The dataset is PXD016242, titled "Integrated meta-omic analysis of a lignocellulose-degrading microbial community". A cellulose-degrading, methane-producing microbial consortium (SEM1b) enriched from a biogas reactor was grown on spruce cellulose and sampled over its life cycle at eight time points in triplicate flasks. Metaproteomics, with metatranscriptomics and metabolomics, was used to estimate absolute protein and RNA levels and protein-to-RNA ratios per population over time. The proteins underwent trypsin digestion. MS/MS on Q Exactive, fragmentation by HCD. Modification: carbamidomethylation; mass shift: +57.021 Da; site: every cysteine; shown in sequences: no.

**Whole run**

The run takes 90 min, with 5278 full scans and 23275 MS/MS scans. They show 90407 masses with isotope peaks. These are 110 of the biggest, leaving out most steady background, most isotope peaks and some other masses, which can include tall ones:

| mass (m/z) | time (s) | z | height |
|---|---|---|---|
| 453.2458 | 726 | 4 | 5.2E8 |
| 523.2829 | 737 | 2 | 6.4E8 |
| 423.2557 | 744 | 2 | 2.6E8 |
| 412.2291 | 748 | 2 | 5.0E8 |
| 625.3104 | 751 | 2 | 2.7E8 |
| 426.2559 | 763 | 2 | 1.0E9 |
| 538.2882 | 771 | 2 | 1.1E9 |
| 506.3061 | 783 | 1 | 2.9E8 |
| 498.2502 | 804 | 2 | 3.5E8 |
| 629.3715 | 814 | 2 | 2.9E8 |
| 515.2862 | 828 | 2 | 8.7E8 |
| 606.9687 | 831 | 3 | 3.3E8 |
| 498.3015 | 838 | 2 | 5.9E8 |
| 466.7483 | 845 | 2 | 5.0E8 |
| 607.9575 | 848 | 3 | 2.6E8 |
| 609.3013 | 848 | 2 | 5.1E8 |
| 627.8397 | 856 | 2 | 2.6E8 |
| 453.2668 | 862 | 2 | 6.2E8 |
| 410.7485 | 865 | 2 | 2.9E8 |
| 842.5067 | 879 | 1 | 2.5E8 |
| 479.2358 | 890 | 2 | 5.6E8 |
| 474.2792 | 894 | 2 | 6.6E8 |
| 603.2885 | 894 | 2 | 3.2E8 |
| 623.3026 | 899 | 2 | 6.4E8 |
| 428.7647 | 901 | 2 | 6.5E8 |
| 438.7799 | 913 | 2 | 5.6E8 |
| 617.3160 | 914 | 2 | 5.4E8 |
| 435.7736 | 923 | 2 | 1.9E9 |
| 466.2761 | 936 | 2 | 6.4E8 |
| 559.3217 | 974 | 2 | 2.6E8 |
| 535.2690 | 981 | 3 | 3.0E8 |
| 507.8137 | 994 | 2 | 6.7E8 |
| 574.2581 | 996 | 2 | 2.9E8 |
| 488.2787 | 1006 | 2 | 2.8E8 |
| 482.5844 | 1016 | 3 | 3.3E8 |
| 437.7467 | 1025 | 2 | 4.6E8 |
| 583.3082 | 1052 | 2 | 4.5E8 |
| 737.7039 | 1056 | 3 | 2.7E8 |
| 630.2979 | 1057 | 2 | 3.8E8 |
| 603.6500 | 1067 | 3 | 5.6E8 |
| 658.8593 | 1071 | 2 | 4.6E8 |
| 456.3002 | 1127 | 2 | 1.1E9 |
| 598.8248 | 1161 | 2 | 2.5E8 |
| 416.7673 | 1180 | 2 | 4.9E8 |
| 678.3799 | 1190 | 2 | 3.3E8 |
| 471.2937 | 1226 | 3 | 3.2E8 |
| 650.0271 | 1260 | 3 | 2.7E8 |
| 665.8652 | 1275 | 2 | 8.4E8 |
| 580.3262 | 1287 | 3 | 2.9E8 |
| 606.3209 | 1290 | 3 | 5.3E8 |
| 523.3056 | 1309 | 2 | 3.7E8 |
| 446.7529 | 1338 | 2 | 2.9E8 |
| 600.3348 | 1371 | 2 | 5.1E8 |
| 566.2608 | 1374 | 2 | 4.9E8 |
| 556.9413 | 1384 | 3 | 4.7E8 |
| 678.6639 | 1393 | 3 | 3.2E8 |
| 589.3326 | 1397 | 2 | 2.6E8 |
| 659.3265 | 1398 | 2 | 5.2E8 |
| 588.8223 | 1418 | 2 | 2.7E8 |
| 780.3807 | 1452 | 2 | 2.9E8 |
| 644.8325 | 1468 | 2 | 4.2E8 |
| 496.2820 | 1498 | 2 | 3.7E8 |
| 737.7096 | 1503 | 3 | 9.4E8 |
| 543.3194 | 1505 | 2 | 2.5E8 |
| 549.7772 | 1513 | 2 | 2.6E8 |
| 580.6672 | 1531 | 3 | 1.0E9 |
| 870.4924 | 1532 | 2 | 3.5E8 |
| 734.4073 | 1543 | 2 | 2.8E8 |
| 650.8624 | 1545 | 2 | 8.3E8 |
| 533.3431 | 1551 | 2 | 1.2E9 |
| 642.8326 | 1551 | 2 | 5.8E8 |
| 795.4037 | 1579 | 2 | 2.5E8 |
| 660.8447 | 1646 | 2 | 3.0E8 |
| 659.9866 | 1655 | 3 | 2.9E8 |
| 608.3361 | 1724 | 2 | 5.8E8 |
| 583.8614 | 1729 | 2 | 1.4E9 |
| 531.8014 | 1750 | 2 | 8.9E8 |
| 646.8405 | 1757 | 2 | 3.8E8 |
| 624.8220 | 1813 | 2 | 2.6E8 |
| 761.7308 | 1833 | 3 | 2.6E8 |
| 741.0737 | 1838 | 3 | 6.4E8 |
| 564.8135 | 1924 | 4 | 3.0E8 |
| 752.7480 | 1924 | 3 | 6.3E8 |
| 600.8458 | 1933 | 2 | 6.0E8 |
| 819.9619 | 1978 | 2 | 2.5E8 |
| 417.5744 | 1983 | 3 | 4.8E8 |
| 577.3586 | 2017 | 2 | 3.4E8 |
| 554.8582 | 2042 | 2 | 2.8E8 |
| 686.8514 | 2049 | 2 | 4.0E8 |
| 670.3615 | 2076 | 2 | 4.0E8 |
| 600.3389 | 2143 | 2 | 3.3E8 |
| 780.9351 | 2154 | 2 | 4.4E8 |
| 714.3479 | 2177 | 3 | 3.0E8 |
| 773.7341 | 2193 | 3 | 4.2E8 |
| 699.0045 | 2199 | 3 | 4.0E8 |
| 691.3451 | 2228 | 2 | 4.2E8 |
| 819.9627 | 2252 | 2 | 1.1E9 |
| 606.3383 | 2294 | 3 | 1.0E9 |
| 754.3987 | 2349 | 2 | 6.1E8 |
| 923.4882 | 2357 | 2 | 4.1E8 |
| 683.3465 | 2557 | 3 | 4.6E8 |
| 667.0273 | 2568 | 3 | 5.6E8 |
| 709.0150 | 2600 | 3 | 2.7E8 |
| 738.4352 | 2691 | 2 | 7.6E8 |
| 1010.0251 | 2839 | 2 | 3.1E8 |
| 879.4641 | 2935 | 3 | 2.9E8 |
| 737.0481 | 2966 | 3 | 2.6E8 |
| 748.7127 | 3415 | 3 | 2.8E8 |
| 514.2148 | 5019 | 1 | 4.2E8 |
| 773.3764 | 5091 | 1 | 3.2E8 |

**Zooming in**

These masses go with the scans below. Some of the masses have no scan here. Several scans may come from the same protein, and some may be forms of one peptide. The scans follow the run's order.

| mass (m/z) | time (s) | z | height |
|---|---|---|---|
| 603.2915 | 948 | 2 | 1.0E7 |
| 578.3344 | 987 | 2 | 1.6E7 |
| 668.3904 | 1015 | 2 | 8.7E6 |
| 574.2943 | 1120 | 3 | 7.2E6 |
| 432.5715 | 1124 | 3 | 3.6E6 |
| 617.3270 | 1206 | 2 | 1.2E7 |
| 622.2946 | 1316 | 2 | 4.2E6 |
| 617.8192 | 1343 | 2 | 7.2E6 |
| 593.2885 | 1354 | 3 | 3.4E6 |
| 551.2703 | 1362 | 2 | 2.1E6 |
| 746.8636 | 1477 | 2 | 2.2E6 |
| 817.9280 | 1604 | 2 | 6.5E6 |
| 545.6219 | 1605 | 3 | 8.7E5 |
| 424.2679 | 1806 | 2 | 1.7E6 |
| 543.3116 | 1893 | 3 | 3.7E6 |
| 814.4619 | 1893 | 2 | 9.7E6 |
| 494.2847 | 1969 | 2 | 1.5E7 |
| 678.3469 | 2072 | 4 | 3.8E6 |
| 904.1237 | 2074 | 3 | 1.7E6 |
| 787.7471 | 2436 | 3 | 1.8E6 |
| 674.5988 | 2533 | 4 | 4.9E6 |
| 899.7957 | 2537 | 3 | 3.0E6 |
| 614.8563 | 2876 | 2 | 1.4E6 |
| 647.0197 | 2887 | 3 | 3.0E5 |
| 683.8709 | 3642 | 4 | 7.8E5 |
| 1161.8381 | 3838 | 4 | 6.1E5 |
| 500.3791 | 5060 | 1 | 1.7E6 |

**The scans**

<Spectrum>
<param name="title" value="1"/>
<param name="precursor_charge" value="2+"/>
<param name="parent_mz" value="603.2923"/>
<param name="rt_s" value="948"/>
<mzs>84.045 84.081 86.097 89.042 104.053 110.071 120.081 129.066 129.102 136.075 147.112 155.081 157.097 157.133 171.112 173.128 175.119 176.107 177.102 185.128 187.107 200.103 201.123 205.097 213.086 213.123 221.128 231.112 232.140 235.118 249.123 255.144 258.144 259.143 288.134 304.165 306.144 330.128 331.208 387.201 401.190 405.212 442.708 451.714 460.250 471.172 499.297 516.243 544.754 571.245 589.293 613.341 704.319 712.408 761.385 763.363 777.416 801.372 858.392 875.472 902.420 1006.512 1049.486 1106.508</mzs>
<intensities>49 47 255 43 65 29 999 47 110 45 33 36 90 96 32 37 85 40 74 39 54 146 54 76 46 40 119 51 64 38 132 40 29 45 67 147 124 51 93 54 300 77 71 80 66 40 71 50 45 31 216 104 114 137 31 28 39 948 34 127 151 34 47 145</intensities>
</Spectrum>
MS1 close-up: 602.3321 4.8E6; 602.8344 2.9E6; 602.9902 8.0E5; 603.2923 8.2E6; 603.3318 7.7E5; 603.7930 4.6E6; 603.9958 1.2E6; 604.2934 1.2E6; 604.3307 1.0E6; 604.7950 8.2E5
Peptide: VGFTPDEEVGR
Match probability: 99%
Peak assignments:
mz,ion
120.081,Imm-F
801.372,y7
401.190,y7++
589.293,y5
902.420,y8
304.165,b3
1106.508,y10
249.123,FT internal
306.144,GFT internal
221.128,FT-CO internal
704.319,y6
129.102,a2
331.208,y3
157.097,b2
175.119,y1
451.714,y8++
405.212,b4
205.097,GF internal
177.102,GF-CO internal
442.708,y8-H2O++
288.134,GFT-H2O internal
460.250,y4
232.140,y2
387.201,b4-H2O
231.112,FT-H2O internal
516.243,y9-H2O++
84.045,Imm-E-H2O
1049.486,y9
213.086,PD internal
544.754,y10-H2O++
471.172,PDEE internal
Another precursor seems to contribute: AGAMYVNPNLR/2 at m/z 603.31, with b2 129.066, b3 200.103, y4 499.297, y5 613.341, y6 712.408, y7 875.472, y8 1006.512

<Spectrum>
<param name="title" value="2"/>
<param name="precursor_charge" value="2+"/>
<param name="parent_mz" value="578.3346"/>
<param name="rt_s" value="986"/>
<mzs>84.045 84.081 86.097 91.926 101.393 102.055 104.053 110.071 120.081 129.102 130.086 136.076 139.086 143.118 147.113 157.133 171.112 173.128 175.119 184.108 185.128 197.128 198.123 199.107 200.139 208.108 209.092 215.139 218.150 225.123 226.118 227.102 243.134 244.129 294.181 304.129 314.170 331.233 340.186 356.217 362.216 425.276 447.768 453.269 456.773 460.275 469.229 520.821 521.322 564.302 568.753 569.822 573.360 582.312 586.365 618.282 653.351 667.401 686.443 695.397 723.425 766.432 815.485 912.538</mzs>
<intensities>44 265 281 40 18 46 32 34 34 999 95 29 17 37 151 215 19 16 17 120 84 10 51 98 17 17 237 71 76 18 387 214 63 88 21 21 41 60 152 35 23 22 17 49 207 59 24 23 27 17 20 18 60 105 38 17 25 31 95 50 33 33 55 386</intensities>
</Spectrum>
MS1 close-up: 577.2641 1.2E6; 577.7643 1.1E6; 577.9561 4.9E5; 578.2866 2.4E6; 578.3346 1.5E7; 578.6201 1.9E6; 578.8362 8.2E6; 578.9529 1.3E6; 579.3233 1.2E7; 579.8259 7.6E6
Peptide: DKPEIIELAK
Match probability: 99%
Peak assignments:
mz,ion
129.102,y1-H2O
226.118,b2-H2O
912.538,y8
86.097,Imm-L/I
84.081,Imm-K-NH3
157.133,LA-CO internal
227.102,b2-NH3
456.773,y8++
340.186,b6-NH3++
147.113,y1
582.312,PEIIE internal
686.443,y6
130.086,y1-NH3
244.129,b2
185.128,LA internal
218.150,y2
215.139,EI-CO internal
243.134,EI internal
331.233,y3
573.360,y5
460.275,y4
815.485,y7
695.397,PEIIEL internal
453.269,PEII internal
102.055,Imm-E
84.045,Imm-E-H2O
314.170,ELA internal
356.217,EII internal
521.322,y9++ isotope
520.821,y9++
225.123,EI-H2O internal
569.822,precursor-NH3++
447.768,y8-H2O++
200.139,y2-H2O

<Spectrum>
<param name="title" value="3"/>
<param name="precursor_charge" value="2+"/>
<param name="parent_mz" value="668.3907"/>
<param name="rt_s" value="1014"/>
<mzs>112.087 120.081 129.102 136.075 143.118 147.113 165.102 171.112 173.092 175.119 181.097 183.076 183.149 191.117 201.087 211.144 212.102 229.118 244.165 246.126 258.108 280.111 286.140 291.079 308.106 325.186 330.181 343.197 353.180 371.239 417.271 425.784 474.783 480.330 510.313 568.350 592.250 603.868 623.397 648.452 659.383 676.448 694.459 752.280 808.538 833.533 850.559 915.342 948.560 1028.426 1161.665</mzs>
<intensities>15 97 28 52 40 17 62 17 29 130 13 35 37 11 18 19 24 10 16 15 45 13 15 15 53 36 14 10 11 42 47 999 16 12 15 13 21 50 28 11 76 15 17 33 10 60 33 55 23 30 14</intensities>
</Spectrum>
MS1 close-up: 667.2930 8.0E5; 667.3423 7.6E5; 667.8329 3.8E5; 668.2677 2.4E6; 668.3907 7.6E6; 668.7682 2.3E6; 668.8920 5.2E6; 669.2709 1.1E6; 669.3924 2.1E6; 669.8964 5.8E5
Peptide: not identified

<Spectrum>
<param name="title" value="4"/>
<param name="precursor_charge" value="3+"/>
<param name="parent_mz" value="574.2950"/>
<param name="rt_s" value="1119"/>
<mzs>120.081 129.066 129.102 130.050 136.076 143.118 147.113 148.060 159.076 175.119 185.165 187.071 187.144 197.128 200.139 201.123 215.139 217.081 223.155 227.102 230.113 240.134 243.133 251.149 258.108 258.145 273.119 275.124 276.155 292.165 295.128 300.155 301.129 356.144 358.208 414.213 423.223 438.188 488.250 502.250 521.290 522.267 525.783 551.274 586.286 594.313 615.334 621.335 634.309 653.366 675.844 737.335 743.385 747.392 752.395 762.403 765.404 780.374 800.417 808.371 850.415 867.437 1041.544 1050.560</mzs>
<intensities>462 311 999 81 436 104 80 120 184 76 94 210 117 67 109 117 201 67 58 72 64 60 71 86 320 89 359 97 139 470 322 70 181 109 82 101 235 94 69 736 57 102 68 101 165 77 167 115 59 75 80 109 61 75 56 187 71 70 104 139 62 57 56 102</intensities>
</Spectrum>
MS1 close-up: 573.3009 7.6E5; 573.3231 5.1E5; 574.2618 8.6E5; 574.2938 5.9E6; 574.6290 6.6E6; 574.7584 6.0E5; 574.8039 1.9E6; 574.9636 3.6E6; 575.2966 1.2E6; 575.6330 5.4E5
Peptide: no confident match

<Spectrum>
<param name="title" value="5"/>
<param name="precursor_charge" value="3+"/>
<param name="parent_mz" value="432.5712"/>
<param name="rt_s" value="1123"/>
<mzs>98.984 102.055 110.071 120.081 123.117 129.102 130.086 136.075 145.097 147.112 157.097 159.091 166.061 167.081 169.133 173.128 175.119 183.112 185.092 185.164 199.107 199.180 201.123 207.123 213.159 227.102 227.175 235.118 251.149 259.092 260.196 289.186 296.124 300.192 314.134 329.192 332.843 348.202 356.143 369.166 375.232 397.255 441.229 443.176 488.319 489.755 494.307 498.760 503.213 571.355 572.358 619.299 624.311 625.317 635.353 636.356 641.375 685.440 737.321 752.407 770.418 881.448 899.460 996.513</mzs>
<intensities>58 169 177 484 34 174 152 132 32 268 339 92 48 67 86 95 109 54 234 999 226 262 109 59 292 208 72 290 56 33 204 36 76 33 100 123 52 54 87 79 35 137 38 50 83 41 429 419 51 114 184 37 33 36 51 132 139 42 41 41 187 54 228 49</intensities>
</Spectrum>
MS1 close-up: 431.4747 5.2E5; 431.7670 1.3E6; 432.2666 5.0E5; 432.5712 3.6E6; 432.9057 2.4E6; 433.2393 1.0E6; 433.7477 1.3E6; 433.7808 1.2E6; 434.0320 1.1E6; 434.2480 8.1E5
Peptide: VLSPEEFPHLK
Match probability: 99%
Peak assignments:
mz,ion
185.164,a2
120.081,Imm-F
494.307,y4
498.760,y8++
157.097,SP-CO internal
213.159,b2
235.118,PH internal
147.112,y1
185.092,SP internal
199.107,PE-CO internal
227.102,PE internal
260.196,y2
770.418,y6
110.071,Imm-H
129.102,y1-H2O
102.055,Imm-E
130.086,y1-NH3
641.375,y5
397.255,y3
201.123,LS internal
314.134,SPE internal
173.128,LS-CO internal
356.143,PEE internal
296.124,SPE-H2O internal
167.081,SP-H2O internal
207.123,PH-CO internal
251.149,HL internal
183.112,LS-H2O internal
348.202,PHL internal
332.843,y8+++
503.213,PEEF internal
443.176,SPEE internal
996.513,y8
489.755,y8-H2O++
737.321,PEEFPH internal
752.407,y6-H2O
441.229,y7-H2O++
259.092,EE internal
300.192,b3

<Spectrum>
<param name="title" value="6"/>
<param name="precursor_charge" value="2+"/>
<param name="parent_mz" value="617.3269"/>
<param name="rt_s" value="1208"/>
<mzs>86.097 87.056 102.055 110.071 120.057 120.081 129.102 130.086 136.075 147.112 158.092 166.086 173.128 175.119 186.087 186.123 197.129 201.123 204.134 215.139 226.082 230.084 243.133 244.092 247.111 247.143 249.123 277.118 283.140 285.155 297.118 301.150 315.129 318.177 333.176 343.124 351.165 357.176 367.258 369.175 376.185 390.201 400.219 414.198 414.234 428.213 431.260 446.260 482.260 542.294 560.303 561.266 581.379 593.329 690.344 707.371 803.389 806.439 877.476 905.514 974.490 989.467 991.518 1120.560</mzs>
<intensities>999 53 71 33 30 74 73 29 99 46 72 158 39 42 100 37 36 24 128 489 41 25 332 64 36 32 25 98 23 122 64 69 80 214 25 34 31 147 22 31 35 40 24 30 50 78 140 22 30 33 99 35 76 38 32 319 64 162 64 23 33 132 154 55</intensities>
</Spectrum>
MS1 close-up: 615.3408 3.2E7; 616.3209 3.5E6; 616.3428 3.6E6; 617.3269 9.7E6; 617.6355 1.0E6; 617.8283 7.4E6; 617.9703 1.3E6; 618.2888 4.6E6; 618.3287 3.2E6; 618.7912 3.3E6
Peptide: IENAVFELNGK
Match probability: 99%
Peak assignments:
mz,ion
86.097,Imm-L/I
215.139,a2
243.133,b2
707.371,y6
318.177,y3
806.439,y7
991.518,y9
357.176,b3
431.260,y4
204.134,y2
285.155,NAV internal
186.087,NA internal
560.303,y5
277.118,FE internal
315.129,ENA internal
428.213,b4
120.081,Imm-F
129.102,y1-H2O
158.092,NA-CO internal
102.055,Imm-E
301.150,y3-NH3
803.389,b7
877.476,y8
244.092,EN internal
297.118,ENA-H2O internal
1120.560,y10
87.056,Imm-N
414.234,y4-NH3
147.112,y1
226.082,EN-H2O internal
390.201,FEL internal
186.123,y2-H2O
376.185,VFE internal
974.490,y9-NH3
542.294,y5-H2O
690.344,y6-NH3
247.143,VF internal
414.198,ENAV internal
130.086,y1-NH3
249.123,FE-CO internal
400.219,a4

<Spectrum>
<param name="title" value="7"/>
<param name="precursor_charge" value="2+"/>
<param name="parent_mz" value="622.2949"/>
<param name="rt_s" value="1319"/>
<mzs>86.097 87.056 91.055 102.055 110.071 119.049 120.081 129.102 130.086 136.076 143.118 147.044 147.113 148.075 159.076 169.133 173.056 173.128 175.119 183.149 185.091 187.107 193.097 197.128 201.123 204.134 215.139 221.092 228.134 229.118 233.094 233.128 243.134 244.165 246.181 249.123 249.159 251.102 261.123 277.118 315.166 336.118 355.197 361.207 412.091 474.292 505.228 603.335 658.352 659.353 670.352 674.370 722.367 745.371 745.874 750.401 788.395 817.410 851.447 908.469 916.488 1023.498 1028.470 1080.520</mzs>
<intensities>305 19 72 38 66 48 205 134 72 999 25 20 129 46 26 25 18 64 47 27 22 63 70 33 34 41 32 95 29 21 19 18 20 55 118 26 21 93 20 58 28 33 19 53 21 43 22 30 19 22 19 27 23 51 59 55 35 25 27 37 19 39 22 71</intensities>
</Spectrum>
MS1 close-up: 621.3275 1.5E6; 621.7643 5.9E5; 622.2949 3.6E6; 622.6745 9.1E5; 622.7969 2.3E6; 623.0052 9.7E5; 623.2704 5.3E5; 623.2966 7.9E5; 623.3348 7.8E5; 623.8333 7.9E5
Peptide: YGDGTFEIDVK
Match probability: 99%
Peak assignments:
mz,ion
136.076,Imm-Y
86.097,Imm-L/I
120.081,Imm-F
129.102,y1-H2O
147.113,y1
246.181,y2
221.092,b2
130.086,y1-NH3
1080.520,y10
193.097,a2
277.118,FE internal
750.401,y6
361.207,y3
474.292,y4
1023.498,y9
102.055,Imm-E
908.469,y8
201.123,ID-CO internal
336.118,b3
215.139,EI-CO internal
603.335,y5
851.447,y7
249.123,TF internal
159.076,GT internal
505.228,FEID internal
229.118,ID internal
243.134,EI internal
173.056,GD internal

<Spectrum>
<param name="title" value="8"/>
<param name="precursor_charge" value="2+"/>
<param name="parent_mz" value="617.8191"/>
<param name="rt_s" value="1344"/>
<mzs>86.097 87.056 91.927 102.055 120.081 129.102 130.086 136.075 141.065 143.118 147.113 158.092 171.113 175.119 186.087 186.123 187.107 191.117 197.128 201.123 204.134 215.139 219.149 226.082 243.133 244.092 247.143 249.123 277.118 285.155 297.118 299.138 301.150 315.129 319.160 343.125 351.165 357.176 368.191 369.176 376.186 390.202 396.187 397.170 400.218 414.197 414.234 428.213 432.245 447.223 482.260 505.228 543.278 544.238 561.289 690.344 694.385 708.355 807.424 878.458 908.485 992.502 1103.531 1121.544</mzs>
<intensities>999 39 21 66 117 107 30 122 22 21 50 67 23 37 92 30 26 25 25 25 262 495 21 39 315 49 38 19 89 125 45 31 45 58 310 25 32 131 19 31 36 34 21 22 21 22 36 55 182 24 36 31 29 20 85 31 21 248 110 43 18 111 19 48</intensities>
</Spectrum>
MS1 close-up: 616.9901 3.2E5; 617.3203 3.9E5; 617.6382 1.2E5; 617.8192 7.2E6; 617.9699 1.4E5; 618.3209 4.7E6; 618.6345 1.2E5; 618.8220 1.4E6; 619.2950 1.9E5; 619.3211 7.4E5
Compared with scan 6, this peptide measures about 0.98 Da heavier. Shared peaks include that scan's b2, b3, b4, y1 and y2. Moved by the same mass: scan 6's y3 to 319.160, y4 to 432.245, y5 to 561.289, y6 to 708.355, y7 to 807.424.
Peptide: IENAVFELN(+0.98)GK
Match probability: 99%
Peak assignments:
mz,ion
86.097,Imm-L/I
215.139,a2
243.133,b2
319.160,y3
204.134,y2
708.355,y6
432.245,y4
357.176,b3
285.155,NAV internal
120.081,Imm-F
992.502,y9
807.424,y7
129.102,y1-H2O
186.087,NA internal
277.118,FE internal
561.289,y5
158.092,NA-CO internal
102.055,Imm-E
315.129,ENA internal
428.213,b4
147.113,y1
244.092,EN internal
1121.544,y10
297.118,ENA-H2O internal
301.150,y3-H2O
878.458,y8
226.082,EN-H2O internal
87.056,Imm-N
247.143,VF internal
376.186,VFE internal
414.234,y4-H2O
390.202,FEL internal
690.344,y6-H2O
505.228,FELN(+0.98) internal
186.123,y2-H2O
130.086,y1-NH3
543.278,y5-H2O
187.107,y2-NH3
447.223,AVFE internal
171.113,AV internal
414.197,ENAV internal
143.118,AV-CO internal
400.218,a4
219.149,VF-CO internal
249.123,FE-CO internal
1103.531,y10-H2O

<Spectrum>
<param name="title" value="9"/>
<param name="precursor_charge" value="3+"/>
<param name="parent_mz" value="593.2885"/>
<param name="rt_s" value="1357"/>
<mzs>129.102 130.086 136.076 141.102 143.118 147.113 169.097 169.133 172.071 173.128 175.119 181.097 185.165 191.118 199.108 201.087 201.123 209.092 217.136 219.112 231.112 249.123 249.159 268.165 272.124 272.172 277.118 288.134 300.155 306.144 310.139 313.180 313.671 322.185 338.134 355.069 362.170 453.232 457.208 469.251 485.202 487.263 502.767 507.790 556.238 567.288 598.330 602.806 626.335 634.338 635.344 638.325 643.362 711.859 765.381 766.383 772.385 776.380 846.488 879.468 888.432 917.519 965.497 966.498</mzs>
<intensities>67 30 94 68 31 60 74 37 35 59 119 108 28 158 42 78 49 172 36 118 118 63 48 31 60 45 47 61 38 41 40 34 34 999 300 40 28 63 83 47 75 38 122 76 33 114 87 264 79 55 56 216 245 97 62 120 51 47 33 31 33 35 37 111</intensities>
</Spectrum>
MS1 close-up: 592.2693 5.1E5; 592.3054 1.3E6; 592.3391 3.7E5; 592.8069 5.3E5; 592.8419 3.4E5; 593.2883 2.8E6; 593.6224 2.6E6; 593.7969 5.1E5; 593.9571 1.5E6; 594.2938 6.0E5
Peptide: EPEFAAEVFDPASGRR
Match probability: 99%
Peak assignments:
mz,ion
322.185,y6++
338.134,b3-H2O
602.806,y11++
643.362,y6
638.325,y12++
209.092,b2-H2O
502.767,y9++
175.119,y1
567.288,y10++
711.859,y13++
626.335,y6-NH3
201.087,AE internal
485.202,b4-H2O
169.097,PA internal
141.102,PA-CO internal
453.232,y8++
249.123,EF-CO internal
272.124,AAE internal
469.251,PASGR internal
776.380,y14++
277.118,EF internal
199.108,a2
300.155,AEV internal
313.180,y6-H2O++
313.671,y6-NH3++
556.238,b5-H2O
888.432,y8-NH3
362.170,VFD internal
Another precursor seems to contribute: FASIMTSALDK/2 at m/z 592.30, with y1 147.113, b2 219.112, b3 306.144, y6 634.338, y7 765.381, y9 965.497

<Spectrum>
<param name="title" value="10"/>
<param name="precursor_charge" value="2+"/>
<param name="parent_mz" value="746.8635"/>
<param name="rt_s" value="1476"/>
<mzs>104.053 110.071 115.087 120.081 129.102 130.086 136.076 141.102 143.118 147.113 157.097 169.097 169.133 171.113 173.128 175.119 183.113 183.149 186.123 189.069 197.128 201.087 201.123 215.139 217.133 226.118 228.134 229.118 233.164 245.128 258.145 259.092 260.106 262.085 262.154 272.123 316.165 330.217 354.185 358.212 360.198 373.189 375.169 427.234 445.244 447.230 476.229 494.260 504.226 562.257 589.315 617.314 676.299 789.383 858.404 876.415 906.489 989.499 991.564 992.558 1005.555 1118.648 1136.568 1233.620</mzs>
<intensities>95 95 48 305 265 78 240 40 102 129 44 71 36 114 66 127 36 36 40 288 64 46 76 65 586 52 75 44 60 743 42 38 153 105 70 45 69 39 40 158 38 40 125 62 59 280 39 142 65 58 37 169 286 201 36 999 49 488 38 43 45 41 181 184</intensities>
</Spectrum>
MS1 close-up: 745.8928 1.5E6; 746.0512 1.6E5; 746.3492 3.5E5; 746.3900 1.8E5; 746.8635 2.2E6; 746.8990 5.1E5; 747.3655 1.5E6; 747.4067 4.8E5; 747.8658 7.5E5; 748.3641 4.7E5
Peptide: MGAPFISINDSGGAR
Match probability: 99%
Peak assignments:
mz,ion
876.415,y9
245.128,PF internal
217.133,PF-CO internal
989.499,y10
120.081,Imm-F
189.069,b2
676.299,y7
447.230,y5
789.383,y8
1233.620,y12
1136.568,y11
617.314,b6
358.212,PFI internal
260.106,b3
175.119,y1
104.053,Imm-M
201.123,IS internal
228.134,IN internal
169.097,AP internal
316.165,APF internal
173.128,IS-CO internal
504.226,b5
445.244,PFIS internal
562.257,y6
226.118,GAP internal
373.189,GAPF internal
141.102,AP-CO internal
476.229,a5
360.198,y4
589.315,a6
183.113,IS-H2O internal
858.404,y9-H2O

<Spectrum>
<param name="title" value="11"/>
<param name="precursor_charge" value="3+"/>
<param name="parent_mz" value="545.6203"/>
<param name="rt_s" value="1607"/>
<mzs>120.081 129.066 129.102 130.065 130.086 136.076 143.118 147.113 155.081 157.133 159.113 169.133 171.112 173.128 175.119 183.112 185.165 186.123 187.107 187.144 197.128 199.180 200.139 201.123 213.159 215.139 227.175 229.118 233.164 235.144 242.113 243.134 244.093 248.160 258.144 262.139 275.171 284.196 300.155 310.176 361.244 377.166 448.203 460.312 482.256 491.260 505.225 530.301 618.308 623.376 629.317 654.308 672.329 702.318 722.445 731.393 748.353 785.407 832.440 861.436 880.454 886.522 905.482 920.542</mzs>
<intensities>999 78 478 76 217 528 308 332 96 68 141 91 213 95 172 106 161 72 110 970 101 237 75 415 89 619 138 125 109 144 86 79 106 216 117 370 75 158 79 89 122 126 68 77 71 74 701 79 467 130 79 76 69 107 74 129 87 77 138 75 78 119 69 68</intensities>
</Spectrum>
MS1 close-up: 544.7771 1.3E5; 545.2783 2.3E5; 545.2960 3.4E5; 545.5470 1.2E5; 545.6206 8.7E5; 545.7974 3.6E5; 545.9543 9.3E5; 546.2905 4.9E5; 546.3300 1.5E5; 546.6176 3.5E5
Peptide: TLITTDGTTLLGADDK
Match probability: 99%
Peak assignments:
mz,ion
187.144,a2
505.225,y5
215.139,b2
129.102,y1-H2O
618.308,y6
262.139,y2
147.113,y1
130.086,y1-NH3
284.196,LLG internal
832.440,y8
731.393,y7
377.166,y3
244.093,GAD internal
197.128,b2-H2O
785.407,b8-H2O
448.203,y4

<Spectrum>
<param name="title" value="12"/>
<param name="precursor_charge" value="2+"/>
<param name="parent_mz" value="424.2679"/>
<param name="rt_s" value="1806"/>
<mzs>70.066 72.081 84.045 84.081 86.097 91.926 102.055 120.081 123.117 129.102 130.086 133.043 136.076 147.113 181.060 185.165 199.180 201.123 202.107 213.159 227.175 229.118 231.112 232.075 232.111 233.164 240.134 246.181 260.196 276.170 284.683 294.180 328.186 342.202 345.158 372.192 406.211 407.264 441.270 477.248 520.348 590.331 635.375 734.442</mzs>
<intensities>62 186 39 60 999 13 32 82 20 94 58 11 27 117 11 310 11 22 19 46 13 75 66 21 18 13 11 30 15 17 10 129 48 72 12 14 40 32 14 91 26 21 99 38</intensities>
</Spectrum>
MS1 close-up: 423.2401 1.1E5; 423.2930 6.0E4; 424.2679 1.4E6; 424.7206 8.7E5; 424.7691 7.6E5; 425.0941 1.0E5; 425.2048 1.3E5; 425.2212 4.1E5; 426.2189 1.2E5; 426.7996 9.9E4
Peptide: LVDLLFK
Match probability: 99%
Peak assignments:
mz,ion
86.097,Imm-L/I
185.165,a2
72.081,Imm-V
294.180,y2
147.113,y1
635.375,y5
129.102,y1-H2O
120.081,Imm-F
229.118,DL internal
342.202,DLL internal
84.081,Imm-K-NH3
130.086,y1-NH3
328.186,b3
213.159,b2
734.442,y6
407.264,y3
520.348,y4
201.123,DL-CO internal
276.170,y2-H2O
441.270,b4
227.175,LL internal
199.180,LL-CO internal

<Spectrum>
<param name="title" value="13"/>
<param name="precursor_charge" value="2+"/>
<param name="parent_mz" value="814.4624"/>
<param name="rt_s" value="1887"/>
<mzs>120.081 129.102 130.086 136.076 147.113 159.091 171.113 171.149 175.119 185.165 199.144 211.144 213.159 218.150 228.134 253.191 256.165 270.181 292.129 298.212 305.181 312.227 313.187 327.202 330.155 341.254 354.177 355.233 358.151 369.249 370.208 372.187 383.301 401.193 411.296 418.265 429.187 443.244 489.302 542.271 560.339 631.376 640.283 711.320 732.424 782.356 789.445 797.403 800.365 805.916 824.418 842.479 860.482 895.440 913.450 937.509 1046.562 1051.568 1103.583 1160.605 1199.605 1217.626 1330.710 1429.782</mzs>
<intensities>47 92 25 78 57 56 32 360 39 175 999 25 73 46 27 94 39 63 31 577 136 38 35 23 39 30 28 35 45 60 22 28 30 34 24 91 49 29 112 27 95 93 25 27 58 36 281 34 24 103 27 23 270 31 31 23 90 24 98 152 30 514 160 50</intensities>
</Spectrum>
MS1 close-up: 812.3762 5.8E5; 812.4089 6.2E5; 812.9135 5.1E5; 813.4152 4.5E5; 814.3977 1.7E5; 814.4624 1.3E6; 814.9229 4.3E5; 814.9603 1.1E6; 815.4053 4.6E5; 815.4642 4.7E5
Peptide: VVIVGGGAGGLSTASNIR
Match probability: 90%
Peak assignments:
mz,ion
199.144,b2
1217.626,y14
171.149,a2
1160.605,y13
1103.583,y12
1046.562,y11
270.181,IVG internal
369.249,VIVG internal
1429.782,y16
175.119,y1
312.227,b3
383.301,a4
1199.605,y14-H2O
228.134,GGL internal
411.296,b4
327.202,IVGG internal

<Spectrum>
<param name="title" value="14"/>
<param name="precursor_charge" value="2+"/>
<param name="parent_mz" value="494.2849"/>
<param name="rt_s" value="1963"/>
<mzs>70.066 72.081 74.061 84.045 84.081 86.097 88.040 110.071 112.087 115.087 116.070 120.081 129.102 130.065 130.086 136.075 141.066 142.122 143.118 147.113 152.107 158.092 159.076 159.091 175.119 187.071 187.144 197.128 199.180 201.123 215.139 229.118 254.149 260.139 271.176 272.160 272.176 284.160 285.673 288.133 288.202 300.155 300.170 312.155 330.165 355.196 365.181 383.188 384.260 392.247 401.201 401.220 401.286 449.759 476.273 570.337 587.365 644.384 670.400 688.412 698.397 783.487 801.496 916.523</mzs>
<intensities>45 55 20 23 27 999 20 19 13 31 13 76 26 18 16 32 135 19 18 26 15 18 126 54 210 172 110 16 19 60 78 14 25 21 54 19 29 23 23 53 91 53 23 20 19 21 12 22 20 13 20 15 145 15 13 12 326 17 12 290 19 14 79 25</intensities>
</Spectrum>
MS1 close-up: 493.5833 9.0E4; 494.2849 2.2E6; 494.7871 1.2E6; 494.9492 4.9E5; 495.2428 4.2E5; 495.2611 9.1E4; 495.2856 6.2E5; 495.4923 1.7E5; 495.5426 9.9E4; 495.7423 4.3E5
Peptide: ADLTWIIR
Match probability: 99%
Peak assignments:
mz,ion
86.097,Imm-L/I
587.365,y4
688.412,y5
175.119,y1
187.071,b2
401.286,y3
159.076,a2
187.144,LT-CO internal
288.202,y2
801.496,y6
215.139,LT internal
201.123,DL-CO internal
159.091,Imm-W
271.176,y2-NH3
300.155,b3
288.133,TW internal
272.176,WI-CO internal
916.523,y7
285.673,y4-NH3++
300.170,WI internal
383.188,b4-H2O
260.139,TW-CO internal
88.040,Imm-D
384.260,y3-NH3
312.155,DLT-H2O internal
401.201,b4
74.061,Imm-T
272.160,a3
330.165,DLT internal
158.092,y1-NH3
197.128,LT-H2O internal
449.759,y7-H2O++
401.220,LTW internal
229.118,DL internal
783.487,y6-H2O
112.087,Imm-R-NH3
392.247,y6-H2O++
670.400,y5-H2O
570.337,y4-NH3

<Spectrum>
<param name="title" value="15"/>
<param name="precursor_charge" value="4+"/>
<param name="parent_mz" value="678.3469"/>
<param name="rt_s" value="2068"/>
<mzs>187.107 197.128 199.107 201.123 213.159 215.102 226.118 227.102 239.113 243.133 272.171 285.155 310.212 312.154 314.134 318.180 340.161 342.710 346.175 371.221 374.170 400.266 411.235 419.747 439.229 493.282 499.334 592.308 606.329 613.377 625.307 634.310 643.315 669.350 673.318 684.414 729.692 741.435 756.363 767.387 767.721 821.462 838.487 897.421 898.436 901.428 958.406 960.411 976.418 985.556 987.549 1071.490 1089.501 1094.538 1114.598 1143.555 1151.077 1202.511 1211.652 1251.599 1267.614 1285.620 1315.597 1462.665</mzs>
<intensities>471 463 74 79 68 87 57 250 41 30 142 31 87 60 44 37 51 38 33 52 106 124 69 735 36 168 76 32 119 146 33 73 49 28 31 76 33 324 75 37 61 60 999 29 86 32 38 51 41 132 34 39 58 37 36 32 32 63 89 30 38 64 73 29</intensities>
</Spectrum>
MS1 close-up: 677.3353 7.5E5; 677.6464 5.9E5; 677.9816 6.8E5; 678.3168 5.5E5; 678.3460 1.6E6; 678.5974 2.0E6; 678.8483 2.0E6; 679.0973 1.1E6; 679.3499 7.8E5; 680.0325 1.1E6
Peptide: DVPVIGFLAHM(+15.99)DTSPEFPGANVKPR
Match probability: 99%
Peak assignments:
mz,ion
838.487,y8
419.747,y8++
187.107,a2
197.128,VP internal
741.435,y7
227.102,PE internal
493.282,y9++
613.377,y5
272.171,y2
985.556,y9
400.266,y3
606.329,y11++
374.170,PEF internal
1211.652,y11
310.212,PVI internal
215.102,b2
684.414,y6
499.334,y4
199.107,PE-CO internal
411.235,y8-NH3++
213.159,VI internal
767.721,y21+++ isotope
821.462,y8-NH3
312.154,b3
226.118,PGA internal
371.221,y7++
340.161,PGAN internal
314.134,SPE internal
342.710,y6++
767.387,y21+++
318.180,IGF internal
439.229,PGANV internal
1114.598,y10
729.692,y20+++
285.155,ANV internal

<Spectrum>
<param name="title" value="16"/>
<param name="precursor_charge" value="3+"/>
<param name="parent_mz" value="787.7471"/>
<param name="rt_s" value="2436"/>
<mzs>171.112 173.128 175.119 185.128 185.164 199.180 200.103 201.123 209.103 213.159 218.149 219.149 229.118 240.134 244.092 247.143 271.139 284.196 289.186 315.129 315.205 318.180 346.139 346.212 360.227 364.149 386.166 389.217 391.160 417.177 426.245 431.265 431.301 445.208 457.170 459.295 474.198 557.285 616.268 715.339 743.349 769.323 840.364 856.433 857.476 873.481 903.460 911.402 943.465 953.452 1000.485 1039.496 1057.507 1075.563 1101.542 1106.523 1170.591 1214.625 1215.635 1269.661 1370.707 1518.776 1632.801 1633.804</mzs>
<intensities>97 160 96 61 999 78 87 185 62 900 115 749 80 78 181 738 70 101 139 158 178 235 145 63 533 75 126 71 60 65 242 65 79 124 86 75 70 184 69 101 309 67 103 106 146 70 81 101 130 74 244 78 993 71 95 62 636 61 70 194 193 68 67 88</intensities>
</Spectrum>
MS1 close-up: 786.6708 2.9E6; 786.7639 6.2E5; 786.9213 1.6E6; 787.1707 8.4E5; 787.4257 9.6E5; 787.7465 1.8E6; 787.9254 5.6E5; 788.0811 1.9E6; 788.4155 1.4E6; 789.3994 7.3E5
Peptide: LVFVAAQDFTVIGGSLGEMHAAK
Match probability: 99%
Peak assignments:
mz,ion
185.164,a2
1057.507,y11
213.159,b2
219.149,VF-CO internal
247.143,VF internal
1170.591,y12
360.227,b3
743.349,y7
1000.485,y10
426.245,y4
318.180,FVA internal
1269.661,y13
1370.707,y14
201.123,y2-NH3
557.285,y5
244.092,QD internal
315.129,AQD internal
346.139,DFT-H2O internal
289.186,y3
943.465,y9
386.166,AAQD internal
218.149,y2
856.433,y8
171.112,VA internal
1633.804,y16 isotope
200.103,AQ internal
431.301,a4
1039.496,y11-H2O
364.149,DFT internal
459.295,b4
389.217,FVAA internal
271.139,AAQ internal
1632.801,y16
346.212,VFV internal
209.103,HA internal
391.160,QDF internal

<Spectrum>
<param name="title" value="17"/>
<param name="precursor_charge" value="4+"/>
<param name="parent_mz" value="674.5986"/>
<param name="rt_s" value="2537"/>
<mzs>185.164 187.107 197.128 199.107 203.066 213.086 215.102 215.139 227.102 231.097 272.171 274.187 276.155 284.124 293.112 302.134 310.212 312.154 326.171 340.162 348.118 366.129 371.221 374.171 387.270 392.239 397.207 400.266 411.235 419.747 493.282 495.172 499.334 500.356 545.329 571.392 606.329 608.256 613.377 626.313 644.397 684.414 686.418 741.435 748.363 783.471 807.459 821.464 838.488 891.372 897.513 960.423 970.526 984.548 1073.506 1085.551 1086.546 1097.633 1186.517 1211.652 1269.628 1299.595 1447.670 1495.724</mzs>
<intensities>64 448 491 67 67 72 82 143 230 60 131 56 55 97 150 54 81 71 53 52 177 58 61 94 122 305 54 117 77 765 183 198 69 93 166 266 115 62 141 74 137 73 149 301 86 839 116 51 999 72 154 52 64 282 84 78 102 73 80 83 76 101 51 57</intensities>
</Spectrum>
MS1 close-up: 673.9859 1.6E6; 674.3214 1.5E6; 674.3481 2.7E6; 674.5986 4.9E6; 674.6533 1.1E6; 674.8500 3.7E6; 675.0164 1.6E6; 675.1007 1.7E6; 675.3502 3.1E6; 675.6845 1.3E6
Peptide: DVPVIGFLAHMDTSPEFPGANVKPR via the M+1 peak
Match probability: 90%
Peak assignments:
mz,ion
838.488,y8
419.747,y8++
187.107,a2
741.435,y7
493.282,y9++
613.377,y5
272.171,y2
400.266,y3
606.329,y11++
374.171,PEF internal
1211.652,y11
215.102,b2
310.212,PVI internal
411.235,y8-NH3++
684.414,y6
312.154,b3
499.334,y4
371.221,y7++
340.162,PGAN internal
821.464,y8-NH3

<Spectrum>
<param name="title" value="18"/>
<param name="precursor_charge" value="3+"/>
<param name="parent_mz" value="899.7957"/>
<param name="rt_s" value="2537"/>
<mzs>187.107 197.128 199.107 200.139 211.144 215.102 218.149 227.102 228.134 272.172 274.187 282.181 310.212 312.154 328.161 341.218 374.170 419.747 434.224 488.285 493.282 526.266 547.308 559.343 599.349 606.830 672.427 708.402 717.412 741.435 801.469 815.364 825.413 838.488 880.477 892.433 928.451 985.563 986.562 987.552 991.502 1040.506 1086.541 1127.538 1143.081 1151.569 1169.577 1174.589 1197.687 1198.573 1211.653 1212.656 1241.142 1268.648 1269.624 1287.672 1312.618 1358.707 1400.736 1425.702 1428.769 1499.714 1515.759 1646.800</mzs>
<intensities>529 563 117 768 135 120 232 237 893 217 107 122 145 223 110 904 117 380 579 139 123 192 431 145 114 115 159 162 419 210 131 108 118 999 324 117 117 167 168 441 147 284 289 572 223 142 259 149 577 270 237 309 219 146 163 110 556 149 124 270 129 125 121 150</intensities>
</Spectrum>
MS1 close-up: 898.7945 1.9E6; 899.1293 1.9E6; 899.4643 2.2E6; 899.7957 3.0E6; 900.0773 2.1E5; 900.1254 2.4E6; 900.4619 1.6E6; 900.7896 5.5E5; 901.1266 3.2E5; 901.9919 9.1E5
Peptide: DVPVIGFLAHMDTSPEFPGANVKPR via the M+3 peak
Match probability: 90%
Peak assignments:
mz,ion
838.488,y8
187.107,a2
419.747,y8++
1212.656,y11 isotope
1211.653,y11
312.154,b3
272.172,y2
741.435,y7
986.562,y9 isotope
985.563,y9
493.282,y9++
215.102,b2

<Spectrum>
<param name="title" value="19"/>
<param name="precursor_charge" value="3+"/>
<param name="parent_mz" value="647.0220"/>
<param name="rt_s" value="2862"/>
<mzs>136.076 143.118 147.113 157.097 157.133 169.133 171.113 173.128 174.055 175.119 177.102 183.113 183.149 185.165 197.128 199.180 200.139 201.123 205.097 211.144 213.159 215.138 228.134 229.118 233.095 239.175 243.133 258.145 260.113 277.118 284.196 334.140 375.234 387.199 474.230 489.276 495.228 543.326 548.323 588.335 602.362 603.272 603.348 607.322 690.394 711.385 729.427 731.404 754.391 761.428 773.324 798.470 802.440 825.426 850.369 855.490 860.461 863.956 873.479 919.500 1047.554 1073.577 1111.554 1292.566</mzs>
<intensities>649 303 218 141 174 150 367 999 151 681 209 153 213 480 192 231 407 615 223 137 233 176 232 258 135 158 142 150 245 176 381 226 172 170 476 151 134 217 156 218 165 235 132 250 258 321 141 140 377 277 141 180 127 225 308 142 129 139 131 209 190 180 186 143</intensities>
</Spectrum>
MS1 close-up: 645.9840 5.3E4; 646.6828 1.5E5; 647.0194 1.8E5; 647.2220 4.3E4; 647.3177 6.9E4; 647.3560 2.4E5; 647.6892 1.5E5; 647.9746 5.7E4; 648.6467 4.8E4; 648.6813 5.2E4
Peptide: VAIIGAGFVGASAAFTM(+15.99)ALR
Match probability: 90%
Peak assignments:
mz,ion
175.119,y1
284.196,b3
754.391,y6
171.113,b2
143.118,a2
761.428,y7-CH4SO
690.394,y6-CH4SO
607.322,y5
825.426,y7
543.326,y5-CH4SO
919.500,y9-CH4SO
1047.554,y11-CH4SO
1111.554,y11
729.427,b8

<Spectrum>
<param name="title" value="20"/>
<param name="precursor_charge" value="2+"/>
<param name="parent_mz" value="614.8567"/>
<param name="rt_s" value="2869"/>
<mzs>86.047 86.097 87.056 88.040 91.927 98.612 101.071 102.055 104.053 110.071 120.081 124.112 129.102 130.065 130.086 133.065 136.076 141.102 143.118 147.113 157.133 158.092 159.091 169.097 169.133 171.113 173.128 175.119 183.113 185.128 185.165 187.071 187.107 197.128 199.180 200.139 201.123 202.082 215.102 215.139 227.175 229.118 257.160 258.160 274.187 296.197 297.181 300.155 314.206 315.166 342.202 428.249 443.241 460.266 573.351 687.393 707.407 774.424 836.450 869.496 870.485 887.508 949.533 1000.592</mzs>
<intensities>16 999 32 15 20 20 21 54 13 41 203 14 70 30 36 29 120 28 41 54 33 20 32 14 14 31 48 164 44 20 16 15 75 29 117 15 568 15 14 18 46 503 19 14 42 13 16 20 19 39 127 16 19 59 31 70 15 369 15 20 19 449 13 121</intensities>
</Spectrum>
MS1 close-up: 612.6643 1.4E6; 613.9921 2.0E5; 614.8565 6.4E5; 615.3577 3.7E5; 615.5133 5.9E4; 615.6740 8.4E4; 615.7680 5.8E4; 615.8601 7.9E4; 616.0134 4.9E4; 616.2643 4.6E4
Peptide: DLILSNLWVR
Match probability: 99%
Peak assignments:
mz,ion
86.097,Imm-L/I
201.123,a2
229.118,b2
887.508,y7
774.424,y6
175.119,y1
342.202,b3
1000.592,y8
199.180,LI-CO internal
687.393,y5
460.266,y3
227.175,LI internal
274.187,y2
315.166,LSN internal
87.056,Imm-N
159.091,Imm-W
573.351,y4
158.092,y1-NH3
869.496,y7-H2O
870.485,y7-NH3
257.160,y2-NH3
314.206,a3
443.241,y3-NH3
428.249,ILSN internal
88.040,a1
202.082,SN internal

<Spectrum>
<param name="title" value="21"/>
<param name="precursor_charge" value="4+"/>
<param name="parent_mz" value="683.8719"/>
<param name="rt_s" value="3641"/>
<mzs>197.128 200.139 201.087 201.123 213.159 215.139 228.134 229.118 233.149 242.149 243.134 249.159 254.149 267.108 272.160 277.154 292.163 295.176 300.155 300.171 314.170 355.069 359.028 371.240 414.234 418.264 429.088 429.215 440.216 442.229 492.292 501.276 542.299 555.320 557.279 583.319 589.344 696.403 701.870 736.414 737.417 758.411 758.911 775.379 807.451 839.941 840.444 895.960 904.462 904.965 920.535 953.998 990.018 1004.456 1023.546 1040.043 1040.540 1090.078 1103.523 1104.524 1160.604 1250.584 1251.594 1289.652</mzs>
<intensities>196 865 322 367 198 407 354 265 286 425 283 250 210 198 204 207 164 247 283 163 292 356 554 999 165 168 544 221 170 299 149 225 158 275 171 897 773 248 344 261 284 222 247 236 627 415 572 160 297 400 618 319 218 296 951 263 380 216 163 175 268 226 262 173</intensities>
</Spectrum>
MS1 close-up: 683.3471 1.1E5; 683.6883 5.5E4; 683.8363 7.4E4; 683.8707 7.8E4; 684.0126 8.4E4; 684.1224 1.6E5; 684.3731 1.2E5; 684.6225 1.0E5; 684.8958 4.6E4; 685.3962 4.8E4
Peptide: AGIAEIVTAVEYLLEHPEIEHGTIK
Match probability: 90%
Peak assignments:
mz,ion
1023.546,y9
840.444,y14++ isotope
242.149,b3
839.941,y14++
904.965,y15++ isotope
1040.540,y18++ isotope
201.123,y4-NH3++
701.870,y12++
953.998,y16++
442.229,b5
904.462,y15++
314.170,IAE internal
737.417,b8-H2O
300.155,AVE internal
1160.604,y10
1040.043,y18++
295.176,b4-H2O
758.911,y13++ isotope
758.411,y13++
254.149,VTA-H2O internal
272.160,VTA internal
1289.652,y11
418.264,y4
414.234,a5
895.960,y15-NH3++

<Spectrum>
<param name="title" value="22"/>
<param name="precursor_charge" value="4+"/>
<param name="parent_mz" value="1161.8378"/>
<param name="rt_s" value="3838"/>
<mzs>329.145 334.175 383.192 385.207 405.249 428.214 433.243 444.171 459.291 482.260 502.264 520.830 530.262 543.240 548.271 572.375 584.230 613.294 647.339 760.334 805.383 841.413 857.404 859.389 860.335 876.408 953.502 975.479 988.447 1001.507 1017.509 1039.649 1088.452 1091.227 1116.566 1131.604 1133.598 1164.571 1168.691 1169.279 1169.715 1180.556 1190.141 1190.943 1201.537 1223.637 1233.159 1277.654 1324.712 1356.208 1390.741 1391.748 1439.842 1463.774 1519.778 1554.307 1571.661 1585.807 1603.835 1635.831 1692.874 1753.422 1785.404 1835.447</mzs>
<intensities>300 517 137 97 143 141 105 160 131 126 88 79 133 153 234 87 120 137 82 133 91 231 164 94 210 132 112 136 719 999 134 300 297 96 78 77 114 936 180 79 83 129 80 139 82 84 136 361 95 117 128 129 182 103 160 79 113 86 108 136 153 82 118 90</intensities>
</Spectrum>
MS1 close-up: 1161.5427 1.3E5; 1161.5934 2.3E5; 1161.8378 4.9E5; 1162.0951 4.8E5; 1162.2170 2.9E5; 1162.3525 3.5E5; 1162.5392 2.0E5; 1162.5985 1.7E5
Peptide: unidentified

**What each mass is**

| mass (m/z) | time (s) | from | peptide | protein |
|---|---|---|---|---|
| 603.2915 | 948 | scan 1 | VGFTPDEEVGR | pepT |
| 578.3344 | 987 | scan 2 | DKPEIIELAK | pepT |
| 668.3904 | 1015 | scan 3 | no label | - |
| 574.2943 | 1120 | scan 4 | no label | - |
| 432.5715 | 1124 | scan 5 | VLSPEEFPHLK | pepT |
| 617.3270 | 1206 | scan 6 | IENAVFELNGK | mro |
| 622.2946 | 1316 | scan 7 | YGDGTFEIDVK | pepT |
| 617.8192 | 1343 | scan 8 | IENAVFELN(+0.98)GK | mro |
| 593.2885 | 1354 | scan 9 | EPEFAAEVFDPASGRR | mro |
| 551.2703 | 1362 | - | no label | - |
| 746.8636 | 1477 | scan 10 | MGAPFISINDSGGAR | Carboxyl transferase (A3DDA5) |
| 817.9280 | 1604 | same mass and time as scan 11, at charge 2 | TLITTDGTTLLGADDK | pepT |
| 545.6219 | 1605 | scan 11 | TLITTDGTTLLGADDK | pepT |
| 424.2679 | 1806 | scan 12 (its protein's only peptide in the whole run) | LVDLLFK | Chemotaxis protein CheA (A3DCP9) (rests on one peptide) |
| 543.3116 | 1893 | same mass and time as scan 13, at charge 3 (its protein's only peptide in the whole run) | VVIVGGGAGGLSTASNIR | FAD-dependent oxidoreductase (A0A7J4MTF4) (rests on one peptide) |
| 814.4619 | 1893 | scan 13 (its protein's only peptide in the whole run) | VVIVGGGAGGLSTASNIR | FAD-dependent oxidoreductase (A0A7J4MTF4) (rests on one peptide) |
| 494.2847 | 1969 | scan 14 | ADLTWIIR | pepT |
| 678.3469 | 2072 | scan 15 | DVPVIGFLAHM(+15.99)DTSPEFPGANVKPR | pepT |
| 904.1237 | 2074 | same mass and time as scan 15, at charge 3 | DVPVIGFLAHM(+15.99)DTSPEFPGANVKPR | pepT |
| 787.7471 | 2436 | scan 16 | LVFVAAQDFTVIGGSLGEMHAAK | Carboxyl transferase (A3DDA5) |
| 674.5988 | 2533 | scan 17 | DVPVIGFLAHMDTSPEFPGANVKPR via the M+1 peak | pepT |
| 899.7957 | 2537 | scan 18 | DVPVIGFLAHMDTSPEFPGANVKPR via the M+3 peak | pepT |
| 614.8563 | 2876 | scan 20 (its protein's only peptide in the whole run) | DLILSNLWVR | xseA (rests on one peptide) |
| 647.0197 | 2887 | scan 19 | VAIIGAGFVGASAAFTM(+15.99)ALR | ldh |
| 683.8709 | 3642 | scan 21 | AGIAEIVTAVEYLLEHPEIEHGTIK | pepT |
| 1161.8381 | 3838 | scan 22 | no label | - |
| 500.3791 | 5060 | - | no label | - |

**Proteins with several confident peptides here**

- Scans 1, 2, 5, 7, 11, 14, 15, 17, 18 and 21: 8 peptides of Peptidase T (pepT, B5Y9V8, Coprothermobacter proteolyticus). These scans cover residues 71-95, 113-123, 129-180, 276-283, 308-318 and 330-339 of its 410 residues.
- Scans 6, 8 and 9: 2 peptides of Aldose 1-epimerase (mro, L7VMZ9, Thermoclostridium stercorarium). These scans cover residues 79-89 and 257-272 of its 343 residues.
- Scans 10 and 16: 2 peptides of Carboxyl transferase (Cthe_0699, A3DDA5, Acetivibrio thermocellus). These scans cover residues 87-109 and 120-134 of its 516 residues.